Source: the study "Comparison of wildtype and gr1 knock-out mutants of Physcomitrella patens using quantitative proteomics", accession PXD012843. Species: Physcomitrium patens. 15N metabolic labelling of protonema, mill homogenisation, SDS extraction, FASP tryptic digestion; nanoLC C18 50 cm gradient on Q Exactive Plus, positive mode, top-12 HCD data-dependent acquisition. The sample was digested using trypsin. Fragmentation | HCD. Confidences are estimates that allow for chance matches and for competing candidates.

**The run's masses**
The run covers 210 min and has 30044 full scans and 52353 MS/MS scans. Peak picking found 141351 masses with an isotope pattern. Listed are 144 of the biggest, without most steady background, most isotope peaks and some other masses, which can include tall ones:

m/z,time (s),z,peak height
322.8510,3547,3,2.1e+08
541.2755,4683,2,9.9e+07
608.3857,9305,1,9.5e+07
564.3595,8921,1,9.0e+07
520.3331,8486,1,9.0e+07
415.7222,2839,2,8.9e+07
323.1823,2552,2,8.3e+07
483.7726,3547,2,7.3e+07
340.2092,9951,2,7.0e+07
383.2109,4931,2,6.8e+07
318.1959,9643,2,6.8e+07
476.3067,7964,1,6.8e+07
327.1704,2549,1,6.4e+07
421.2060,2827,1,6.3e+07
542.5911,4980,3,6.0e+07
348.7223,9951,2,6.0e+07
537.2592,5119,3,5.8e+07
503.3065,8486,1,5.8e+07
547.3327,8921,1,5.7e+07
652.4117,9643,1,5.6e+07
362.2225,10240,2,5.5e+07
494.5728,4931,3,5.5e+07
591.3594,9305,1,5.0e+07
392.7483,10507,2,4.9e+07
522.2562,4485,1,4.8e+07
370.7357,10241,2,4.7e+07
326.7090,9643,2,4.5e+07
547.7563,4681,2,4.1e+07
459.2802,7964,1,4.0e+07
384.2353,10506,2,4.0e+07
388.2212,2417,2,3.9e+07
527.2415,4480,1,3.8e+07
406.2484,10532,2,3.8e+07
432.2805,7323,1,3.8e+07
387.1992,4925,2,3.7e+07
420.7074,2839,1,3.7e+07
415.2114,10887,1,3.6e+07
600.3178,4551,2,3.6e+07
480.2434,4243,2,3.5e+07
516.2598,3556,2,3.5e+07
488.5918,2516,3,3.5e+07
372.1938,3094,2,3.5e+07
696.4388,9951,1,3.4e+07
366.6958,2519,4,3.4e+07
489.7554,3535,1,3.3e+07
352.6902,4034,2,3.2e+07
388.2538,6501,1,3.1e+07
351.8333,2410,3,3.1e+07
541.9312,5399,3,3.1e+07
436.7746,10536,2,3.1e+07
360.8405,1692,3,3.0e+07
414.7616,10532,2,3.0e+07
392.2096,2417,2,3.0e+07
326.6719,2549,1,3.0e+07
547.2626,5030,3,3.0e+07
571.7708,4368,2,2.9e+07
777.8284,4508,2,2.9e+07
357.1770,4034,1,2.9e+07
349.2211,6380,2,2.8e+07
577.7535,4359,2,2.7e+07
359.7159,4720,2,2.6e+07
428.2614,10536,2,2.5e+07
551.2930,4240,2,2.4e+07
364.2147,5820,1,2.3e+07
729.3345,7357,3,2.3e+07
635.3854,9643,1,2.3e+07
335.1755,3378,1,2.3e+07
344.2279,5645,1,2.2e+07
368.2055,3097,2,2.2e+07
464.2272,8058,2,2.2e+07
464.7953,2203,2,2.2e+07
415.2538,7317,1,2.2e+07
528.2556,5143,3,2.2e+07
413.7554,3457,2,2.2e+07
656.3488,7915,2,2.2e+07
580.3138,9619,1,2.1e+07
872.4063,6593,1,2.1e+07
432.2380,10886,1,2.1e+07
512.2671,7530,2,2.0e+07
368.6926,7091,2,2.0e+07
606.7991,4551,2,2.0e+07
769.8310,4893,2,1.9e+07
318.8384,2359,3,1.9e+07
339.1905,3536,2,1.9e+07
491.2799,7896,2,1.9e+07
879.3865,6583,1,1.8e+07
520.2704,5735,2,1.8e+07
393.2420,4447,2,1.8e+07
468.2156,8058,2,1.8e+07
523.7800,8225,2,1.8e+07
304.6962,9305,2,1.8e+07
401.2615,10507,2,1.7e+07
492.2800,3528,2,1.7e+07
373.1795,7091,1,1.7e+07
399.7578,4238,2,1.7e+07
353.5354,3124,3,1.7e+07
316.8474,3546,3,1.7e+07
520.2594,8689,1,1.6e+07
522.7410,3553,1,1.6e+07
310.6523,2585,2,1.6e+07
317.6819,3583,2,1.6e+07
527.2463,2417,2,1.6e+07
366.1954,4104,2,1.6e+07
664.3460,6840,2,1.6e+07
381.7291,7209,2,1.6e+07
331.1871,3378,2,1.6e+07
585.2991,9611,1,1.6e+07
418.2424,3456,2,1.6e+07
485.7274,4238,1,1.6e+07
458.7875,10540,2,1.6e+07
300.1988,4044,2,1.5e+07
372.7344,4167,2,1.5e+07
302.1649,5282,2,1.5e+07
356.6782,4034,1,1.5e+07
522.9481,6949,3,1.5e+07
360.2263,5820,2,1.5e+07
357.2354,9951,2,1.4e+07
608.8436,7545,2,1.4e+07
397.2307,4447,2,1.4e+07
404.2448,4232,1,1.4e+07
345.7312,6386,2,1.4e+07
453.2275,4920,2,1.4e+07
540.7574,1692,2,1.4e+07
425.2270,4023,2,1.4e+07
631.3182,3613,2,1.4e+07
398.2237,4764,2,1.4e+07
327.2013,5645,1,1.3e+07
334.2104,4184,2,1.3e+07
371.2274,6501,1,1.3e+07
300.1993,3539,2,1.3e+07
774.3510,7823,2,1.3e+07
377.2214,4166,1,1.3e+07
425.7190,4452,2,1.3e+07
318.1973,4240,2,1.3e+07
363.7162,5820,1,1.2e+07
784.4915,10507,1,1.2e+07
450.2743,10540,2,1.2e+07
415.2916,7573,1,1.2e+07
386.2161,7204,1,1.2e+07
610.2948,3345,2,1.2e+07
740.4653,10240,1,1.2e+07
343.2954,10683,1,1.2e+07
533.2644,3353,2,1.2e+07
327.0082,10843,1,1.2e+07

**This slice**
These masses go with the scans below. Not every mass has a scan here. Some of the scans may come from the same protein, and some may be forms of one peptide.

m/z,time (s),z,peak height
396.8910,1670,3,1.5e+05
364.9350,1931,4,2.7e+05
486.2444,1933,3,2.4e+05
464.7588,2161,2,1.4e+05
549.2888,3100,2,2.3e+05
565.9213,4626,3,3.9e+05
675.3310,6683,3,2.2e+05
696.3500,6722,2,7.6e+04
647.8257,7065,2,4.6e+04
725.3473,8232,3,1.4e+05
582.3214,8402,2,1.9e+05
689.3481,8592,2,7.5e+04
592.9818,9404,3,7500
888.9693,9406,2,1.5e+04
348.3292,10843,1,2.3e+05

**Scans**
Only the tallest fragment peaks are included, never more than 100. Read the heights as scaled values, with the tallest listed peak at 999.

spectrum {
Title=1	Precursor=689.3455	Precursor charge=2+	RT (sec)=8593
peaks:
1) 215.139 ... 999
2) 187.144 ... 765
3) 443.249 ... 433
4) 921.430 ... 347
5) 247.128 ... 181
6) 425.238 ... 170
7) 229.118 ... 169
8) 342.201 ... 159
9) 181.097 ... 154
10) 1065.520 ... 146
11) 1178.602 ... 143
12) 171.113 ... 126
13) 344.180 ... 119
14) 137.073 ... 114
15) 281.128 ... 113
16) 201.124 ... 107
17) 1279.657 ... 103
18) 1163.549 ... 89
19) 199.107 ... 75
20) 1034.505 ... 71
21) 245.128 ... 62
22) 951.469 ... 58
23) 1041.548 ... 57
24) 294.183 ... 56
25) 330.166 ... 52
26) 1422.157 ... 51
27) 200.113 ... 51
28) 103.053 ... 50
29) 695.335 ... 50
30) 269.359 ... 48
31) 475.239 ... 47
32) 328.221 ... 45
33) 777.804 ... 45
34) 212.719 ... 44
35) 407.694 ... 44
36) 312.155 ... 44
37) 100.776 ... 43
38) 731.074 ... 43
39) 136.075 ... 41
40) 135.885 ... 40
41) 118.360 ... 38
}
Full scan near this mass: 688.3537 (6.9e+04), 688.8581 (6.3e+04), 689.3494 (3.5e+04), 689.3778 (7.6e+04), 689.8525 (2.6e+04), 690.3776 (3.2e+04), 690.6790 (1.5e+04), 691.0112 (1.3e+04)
Identified fragments:
mz,ion
695.335,y(5)+
921.430,y(7)+
1034.505,y(8)+
1163.549,y(9)+
215.139,b(2)+
344.180,b(3)+
187.144,a(2)+
136.075,imm. Y
Potential peptides:
  TIELPEDYLER (50%)
  another sequence or form (50%)
Source protein: phenylalanine--tRNA ligase (LOC112276212, A9TXE7), if the peptide is right

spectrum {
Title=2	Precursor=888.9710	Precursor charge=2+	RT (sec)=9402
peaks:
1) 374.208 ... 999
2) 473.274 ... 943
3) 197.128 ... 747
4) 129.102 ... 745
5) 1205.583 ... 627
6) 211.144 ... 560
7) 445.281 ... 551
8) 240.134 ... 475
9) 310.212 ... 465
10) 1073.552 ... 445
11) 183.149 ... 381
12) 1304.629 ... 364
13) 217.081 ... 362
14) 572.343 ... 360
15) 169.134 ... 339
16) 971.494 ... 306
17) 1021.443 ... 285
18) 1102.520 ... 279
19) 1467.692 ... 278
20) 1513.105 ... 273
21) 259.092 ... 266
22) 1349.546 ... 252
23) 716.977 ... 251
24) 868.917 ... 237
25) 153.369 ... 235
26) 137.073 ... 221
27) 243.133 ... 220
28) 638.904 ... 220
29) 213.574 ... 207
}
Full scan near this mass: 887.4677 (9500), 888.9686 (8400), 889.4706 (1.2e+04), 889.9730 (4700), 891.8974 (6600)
Identified fragments:
mz,ion
1205.583,y(11)+
197.128,b(2)+
310.212,b(3)+
473.274,b(4)+
572.343,b(5)+
1073.552,b(10)+
217.081,y(2)-H2O+
169.134,a(2)+
445.281,a(4)+
374.208,internal-PLY
Potential peptides:
  VPLYVGSVEEVEKLES (90%)
Source protein: fructose-bisphosphatase (LOC112272655, A9RP60)

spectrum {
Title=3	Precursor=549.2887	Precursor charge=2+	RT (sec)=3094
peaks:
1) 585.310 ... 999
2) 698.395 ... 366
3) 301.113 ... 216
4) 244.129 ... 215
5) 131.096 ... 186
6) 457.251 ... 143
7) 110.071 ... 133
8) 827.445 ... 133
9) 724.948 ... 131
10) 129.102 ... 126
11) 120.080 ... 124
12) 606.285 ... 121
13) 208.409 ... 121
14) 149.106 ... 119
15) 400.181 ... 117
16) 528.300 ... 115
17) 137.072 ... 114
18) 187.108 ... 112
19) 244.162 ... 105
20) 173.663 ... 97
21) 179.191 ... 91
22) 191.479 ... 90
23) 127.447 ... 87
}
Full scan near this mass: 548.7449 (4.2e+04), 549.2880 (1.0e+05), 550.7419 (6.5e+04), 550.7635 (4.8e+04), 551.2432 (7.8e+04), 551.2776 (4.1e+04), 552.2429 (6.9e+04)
Identified fragments:
mz,ion
244.129,y(2)+
457.251,y(4)+
585.310,y(6)+
698.395,y(7)+
827.445,y(8)+
400.181,b(4)+
129.102,a(2)+
301.113,internal-GNE
Potential peptides:
  VGNELGAGRPQ (99%)
Source protein: Protein DETOXIFICATION (LOC112278793, A9T8F7)

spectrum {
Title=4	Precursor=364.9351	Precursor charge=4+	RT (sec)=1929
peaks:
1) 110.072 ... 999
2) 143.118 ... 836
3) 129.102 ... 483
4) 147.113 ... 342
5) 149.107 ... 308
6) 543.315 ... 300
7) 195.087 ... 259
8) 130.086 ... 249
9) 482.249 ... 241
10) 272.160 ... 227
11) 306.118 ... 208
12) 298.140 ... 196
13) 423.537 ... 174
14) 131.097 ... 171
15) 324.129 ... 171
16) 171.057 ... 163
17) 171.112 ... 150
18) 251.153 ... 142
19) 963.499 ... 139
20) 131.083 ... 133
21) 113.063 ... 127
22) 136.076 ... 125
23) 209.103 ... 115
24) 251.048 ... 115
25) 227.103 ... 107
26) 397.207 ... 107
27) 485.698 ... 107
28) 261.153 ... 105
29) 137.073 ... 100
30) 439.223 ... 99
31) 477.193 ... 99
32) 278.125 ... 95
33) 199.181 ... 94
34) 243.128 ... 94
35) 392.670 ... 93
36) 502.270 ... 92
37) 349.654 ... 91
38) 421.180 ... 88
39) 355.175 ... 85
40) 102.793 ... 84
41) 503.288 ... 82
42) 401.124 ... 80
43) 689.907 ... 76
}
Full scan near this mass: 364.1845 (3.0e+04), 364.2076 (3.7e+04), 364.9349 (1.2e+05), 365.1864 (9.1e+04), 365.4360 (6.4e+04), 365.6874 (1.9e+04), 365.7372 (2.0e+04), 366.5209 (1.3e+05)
Identified fragments:
mz,ion
147.113,y(1)+
543.315,y(5)+
272.160,y(5)++
963.499,y(9)+
482.249,y(9)++
171.112,b(2)+
129.102,y(1)-H2O+
130.086,y(1)-NH3+
143.118,a(2)+
195.087,internal-GH
209.103,internal-AH
227.103,internal-PE
298.140,internal-PEA
306.118,internal-EGH-H2O
324.129,internal-EGH
397.207,internal-PEAV
421.180,internal-EGHP
110.072,imm. H
Potential peptides:
  AVEGHPDAHPEAVK (90%)
Source protein: Uncharacterized protein (LOC112291882, A9TVT2)

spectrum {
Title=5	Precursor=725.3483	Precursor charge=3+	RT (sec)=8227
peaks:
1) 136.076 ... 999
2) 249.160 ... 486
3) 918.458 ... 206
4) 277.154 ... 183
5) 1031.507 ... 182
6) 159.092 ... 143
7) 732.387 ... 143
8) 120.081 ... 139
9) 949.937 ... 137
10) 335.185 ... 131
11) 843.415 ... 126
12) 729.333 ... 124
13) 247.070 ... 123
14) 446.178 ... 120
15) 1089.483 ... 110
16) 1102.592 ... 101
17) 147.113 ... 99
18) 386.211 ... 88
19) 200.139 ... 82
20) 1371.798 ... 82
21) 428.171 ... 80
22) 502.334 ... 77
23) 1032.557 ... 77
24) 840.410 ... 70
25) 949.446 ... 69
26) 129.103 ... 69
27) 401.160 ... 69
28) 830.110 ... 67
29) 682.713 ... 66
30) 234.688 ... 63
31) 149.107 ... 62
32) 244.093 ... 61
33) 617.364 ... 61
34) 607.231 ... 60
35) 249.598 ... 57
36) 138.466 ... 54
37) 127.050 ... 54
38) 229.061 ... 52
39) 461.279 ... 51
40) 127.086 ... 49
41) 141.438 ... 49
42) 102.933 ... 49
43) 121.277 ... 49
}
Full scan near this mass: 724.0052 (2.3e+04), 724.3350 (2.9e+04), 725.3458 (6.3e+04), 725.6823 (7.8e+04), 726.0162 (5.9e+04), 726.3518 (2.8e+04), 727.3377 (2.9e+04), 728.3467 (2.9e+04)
Identified fragments:
mz,ion
147.113,y(1)+
502.334,y(4)+
617.364,y(5)+
732.387,y(6)+
918.458,y(7)+
1102.592,y(9)+
840.410,y(14)++
949.446,y(16)++
277.154,b(2)+
129.103,y(1)-H2O+
249.160,a(2)+
244.093,internal-NE
136.076,imm. Y
159.092,imm. W
Potential peptides:
  IYSMNEGNYALWDDNLKK (90%)
Source protein: fructose-bisphosphatase (LOC112272655, A9RP60)

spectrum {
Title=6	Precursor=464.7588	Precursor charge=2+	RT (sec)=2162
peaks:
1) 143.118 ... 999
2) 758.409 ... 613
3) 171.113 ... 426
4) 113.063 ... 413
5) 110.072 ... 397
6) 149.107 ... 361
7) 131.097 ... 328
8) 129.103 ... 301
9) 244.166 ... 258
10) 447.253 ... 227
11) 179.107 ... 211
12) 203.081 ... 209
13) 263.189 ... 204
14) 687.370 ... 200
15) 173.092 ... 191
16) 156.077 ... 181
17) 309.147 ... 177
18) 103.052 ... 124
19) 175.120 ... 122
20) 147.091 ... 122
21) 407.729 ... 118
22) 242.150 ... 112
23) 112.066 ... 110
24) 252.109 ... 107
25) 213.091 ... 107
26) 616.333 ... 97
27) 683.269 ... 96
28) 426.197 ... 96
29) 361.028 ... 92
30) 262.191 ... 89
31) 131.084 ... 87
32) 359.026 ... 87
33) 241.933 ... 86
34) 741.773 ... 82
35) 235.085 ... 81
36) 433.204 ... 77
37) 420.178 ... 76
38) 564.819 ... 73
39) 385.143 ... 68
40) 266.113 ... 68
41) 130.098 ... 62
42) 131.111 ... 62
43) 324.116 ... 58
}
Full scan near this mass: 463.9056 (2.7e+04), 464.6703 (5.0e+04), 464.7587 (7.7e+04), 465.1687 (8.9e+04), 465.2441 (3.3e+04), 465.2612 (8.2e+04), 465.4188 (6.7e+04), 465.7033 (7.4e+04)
Identified fragments:
mz,ion
244.166,y(2)+
616.333,y(6)+
687.370,y(7)+
758.409,y(8)+
171.113,b(2)+
242.150,b(3)+
129.103,y(1)-H2O+
143.118,a(2)+
Potential peptides:
  AVAAETAAPK (70%)
  another sequence or form (30%)
Source protein: fructose-bisphosphatase (LOC112272655, A9RP60), if the peptide is right

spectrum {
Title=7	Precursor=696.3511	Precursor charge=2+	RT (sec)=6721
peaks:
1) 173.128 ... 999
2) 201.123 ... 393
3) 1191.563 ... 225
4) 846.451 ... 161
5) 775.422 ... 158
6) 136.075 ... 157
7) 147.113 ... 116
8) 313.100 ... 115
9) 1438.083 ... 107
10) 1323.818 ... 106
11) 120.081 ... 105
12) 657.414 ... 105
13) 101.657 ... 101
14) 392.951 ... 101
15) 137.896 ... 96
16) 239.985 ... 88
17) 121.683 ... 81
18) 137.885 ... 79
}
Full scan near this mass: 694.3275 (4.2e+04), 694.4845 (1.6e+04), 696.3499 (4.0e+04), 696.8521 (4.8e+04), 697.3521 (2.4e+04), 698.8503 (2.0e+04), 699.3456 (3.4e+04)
Identified fragments:
mz,ion
147.113,y(1)+
775.422,y(7)+
846.451,y(8)+
1191.563,y(11)+
201.123,b(2)+
173.128,a(2)+
Potential peptides:
  SLEDTASDVEVVK (90%)
Source protein: Uncharacterized protein (LOC112294119, A0A2K1J492)

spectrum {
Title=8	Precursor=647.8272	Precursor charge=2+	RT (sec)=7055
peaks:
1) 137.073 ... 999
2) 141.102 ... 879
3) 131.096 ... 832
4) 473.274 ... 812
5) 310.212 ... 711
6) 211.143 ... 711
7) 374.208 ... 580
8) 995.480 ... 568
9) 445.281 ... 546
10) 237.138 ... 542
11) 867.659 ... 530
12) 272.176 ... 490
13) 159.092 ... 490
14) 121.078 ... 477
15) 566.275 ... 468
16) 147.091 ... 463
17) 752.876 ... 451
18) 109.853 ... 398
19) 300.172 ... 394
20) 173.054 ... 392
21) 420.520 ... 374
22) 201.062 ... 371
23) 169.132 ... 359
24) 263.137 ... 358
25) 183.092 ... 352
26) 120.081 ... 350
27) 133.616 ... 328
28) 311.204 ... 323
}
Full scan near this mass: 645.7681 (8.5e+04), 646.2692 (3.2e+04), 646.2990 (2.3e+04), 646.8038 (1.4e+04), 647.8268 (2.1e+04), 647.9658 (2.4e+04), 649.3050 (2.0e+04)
Identified fragments: no assignments
Potential peptides: unidentified

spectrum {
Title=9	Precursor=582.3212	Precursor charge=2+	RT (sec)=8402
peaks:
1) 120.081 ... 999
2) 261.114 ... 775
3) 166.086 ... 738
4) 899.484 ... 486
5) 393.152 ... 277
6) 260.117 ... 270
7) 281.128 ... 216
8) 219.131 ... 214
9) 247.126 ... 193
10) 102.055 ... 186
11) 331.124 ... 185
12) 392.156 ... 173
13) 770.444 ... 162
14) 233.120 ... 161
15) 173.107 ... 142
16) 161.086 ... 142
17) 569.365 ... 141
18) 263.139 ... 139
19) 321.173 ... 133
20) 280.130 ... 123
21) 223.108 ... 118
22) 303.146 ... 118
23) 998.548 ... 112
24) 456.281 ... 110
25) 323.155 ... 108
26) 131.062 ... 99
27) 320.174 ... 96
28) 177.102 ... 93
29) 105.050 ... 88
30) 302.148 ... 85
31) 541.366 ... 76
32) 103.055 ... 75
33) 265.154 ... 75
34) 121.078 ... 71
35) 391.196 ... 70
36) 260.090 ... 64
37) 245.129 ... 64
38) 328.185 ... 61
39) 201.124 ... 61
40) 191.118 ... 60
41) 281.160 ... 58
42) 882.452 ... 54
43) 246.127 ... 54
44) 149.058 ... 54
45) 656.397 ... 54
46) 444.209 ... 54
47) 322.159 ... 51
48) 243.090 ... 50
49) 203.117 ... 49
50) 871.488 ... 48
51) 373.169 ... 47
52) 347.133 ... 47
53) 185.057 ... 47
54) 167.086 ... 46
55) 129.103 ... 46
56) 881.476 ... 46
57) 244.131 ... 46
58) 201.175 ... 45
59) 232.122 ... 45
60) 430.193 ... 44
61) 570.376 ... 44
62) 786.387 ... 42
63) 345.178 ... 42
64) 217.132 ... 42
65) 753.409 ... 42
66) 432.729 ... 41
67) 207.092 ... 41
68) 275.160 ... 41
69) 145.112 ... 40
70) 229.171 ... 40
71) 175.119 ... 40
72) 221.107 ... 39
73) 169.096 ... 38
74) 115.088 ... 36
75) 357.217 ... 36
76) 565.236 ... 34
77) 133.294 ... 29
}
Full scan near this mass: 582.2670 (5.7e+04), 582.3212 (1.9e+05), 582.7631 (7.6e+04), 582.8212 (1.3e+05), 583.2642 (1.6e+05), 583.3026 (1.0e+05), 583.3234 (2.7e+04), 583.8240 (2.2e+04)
Identified fragments:
mz,ion
166.086,y(1)+
265.154,y(2)+
357.217,b(3)+
456.281,b(4)+
569.365,b(5)+
656.397,b(6)+
770.444,b(7)+
899.484,b(8)+
998.548,b(9)+
753.409,b(7)-NH3+
881.476,b(8)-H2O+
882.452,b(8)-NH3+
541.366,a(5)+
871.488,a(8)+
328.185,internal-LDV
331.124,internal-SNE
430.193,internal-SNEV
444.209,internal-ISNE
102.055,imm. E
120.081,imm. F
Potential peptides:
  KLDVISNEVF (99%)
Source protein: fructose-bisphosphatase (LOC112272655, A9RP60)

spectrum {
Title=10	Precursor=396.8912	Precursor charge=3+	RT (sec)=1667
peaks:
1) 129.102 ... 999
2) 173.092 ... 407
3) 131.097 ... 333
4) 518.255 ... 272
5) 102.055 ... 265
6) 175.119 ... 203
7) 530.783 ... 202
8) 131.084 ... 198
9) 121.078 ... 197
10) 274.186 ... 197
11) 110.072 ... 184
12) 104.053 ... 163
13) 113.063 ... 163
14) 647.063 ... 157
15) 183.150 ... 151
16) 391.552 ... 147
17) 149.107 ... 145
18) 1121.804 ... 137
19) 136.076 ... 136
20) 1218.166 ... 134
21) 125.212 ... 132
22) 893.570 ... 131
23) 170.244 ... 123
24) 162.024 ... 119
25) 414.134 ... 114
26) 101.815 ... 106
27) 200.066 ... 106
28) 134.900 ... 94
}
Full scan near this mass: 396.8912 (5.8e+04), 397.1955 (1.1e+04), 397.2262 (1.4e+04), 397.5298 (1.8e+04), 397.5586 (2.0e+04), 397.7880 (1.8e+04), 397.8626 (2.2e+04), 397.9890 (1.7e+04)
Identified fragments:
mz,ion
175.119,y(1)+
274.186,y(2)+
518.255,y(4)+
530.783,y(9)++
102.055,imm. E
Potential peptides:
  KVESVKDEVR (90%)
Source protein: phenylalanine--tRNA ligase (LOC112276212, A9TXE7)

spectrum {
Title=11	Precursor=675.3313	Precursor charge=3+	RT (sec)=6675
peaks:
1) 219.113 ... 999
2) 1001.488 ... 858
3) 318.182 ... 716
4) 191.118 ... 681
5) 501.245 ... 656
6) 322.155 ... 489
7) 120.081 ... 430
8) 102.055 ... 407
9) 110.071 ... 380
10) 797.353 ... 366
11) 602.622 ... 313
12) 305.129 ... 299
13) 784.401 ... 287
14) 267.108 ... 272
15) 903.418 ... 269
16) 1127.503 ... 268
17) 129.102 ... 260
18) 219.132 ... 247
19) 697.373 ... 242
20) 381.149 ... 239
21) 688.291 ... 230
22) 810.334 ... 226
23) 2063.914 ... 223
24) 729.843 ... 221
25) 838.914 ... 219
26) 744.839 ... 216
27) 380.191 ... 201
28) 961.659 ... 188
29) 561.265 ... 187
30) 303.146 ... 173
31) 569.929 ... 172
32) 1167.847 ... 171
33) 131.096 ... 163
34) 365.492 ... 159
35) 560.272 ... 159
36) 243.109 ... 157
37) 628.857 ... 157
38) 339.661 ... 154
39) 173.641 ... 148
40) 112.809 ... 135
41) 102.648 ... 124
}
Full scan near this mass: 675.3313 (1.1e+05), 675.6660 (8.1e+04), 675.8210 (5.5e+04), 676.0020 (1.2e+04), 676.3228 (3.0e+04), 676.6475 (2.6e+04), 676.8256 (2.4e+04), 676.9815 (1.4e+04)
Identified fragments:
mz,ion
219.132,y(2)+
784.401,y(8)+
797.353,y(15)++
219.113,b(2)+
318.182,b(3)+
697.373,b(6)+
1127.503,b(10)+
838.914,b(16)++
903.418,b(17)++
191.118,a(2)+
267.108,internal-HE
380.191,internal-IHE
102.055,imm. E
110.071,imm. H
120.081,imm. F
Potential peptides:
  AFVIHEAEDDLGKGGHELS (90%)
Source protein: Superoxide dismutase [Cu-Zn] (LOC112287048, A0A7I4EKD8)

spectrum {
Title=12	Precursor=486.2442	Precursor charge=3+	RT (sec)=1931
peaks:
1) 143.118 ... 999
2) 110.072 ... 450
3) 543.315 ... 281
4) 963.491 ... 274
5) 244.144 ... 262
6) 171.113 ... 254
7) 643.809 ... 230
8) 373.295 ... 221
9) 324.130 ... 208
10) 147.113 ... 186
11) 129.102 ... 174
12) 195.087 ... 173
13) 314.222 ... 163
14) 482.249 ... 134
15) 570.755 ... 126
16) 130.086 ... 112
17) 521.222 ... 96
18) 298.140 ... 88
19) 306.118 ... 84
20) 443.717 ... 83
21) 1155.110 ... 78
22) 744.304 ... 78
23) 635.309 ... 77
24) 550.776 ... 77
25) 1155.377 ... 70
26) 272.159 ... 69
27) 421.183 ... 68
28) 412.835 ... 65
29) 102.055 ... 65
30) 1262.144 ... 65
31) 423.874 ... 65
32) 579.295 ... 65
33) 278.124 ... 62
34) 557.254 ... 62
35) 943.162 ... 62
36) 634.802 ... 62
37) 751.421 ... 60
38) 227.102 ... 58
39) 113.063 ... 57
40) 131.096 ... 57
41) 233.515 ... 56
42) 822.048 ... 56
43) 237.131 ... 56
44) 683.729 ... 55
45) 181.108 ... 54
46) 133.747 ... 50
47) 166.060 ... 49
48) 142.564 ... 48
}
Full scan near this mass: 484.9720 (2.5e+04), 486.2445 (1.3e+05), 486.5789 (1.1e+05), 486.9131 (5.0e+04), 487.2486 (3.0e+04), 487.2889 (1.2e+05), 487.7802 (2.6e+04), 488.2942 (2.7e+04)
Same neutral mass as scan 4, at another charge and at about the same time. Shared peaks include that scan's b(2)+, y(1)+, y(5)+, y(5)++, y(9)+ and y(9)++.
Identified fragments:
mz,ion
147.113,y(1)+
543.315,y(5)+
272.159,y(5)++
751.421,y(7)+
963.491,y(9)+
482.249,y(9)++
550.776,y(10)++
579.295,y(11)++
643.809,y(12)++
171.113,b(2)+
570.755,b(11)++
129.102,y(1)-H2O+
130.086,y(1)-NH3+
634.802,y(12)-H2O++
635.309,y(12)-NH3++
143.118,a(2)+
195.087,internal-GH
227.102,internal-PE
298.140,internal-PEA
306.118,internal-EGH-H2O
324.130,internal-EGH
421.183,internal-EGHP
102.055,imm. E
110.072,imm. H
Potential peptides:
  AVEGHPDAHPEAVK (99%)
Source protein: Uncharacterized protein (LOC112291882, A9TVT2)

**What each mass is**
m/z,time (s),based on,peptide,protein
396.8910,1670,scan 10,KVESVKDEVR,phenylalanine--tRNA ligase (A9TXE7)
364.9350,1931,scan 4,AVEGHPDAHPEAVK,Uncharacterized protein (A9TVT2)
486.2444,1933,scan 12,AVEGHPDAHPEAVK,Uncharacterized protein (A9TVT2)
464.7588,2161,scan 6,AVAAETAAPK (uncertain),"fructose-bisphosphatase (A9RP60), if the peptide is right"
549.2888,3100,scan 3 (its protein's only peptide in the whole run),VGNELGAGRPQ,Protein DETOXIFICATION (A9T8F7) (rests on one peptide)
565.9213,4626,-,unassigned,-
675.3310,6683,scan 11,AFVIHEAEDDLGKGGHELS,Superoxide dismutase [Cu-Zn] (A0A7I4EKD8)
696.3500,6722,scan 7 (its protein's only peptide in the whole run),SLEDTASDVEVVK,Uncharacterized protein (A0A2K1J492) (rests on one peptide)
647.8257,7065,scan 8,unassigned,-
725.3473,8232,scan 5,IYSMNEGNYALWDDNLKK,fructose-bisphosphatase (A9RP60)
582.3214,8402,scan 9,KLDVISNEVF,fructose-bisphosphatase (A9RP60)
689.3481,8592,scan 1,TIELPEDYLER (only a guess),"phenylalanine--tRNA ligase (A9TXE7), if the peptide is right"
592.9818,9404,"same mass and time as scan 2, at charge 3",VPLYVGSVEEVEKLES,fructose-bisphosphatase (A9RP60)
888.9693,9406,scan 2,VPLYVGSVEEVEKLES,fructose-bisphosphatase (A9RP60)
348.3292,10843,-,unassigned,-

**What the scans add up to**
- Scans 2, 5 and 9: 3 peptides of fructose-bisphosphatase (LOC112272655, A9RP60). These scans cover residues 147-156, 297-314 and 403-418 of its 422 residues. Scan 6 may belong here too.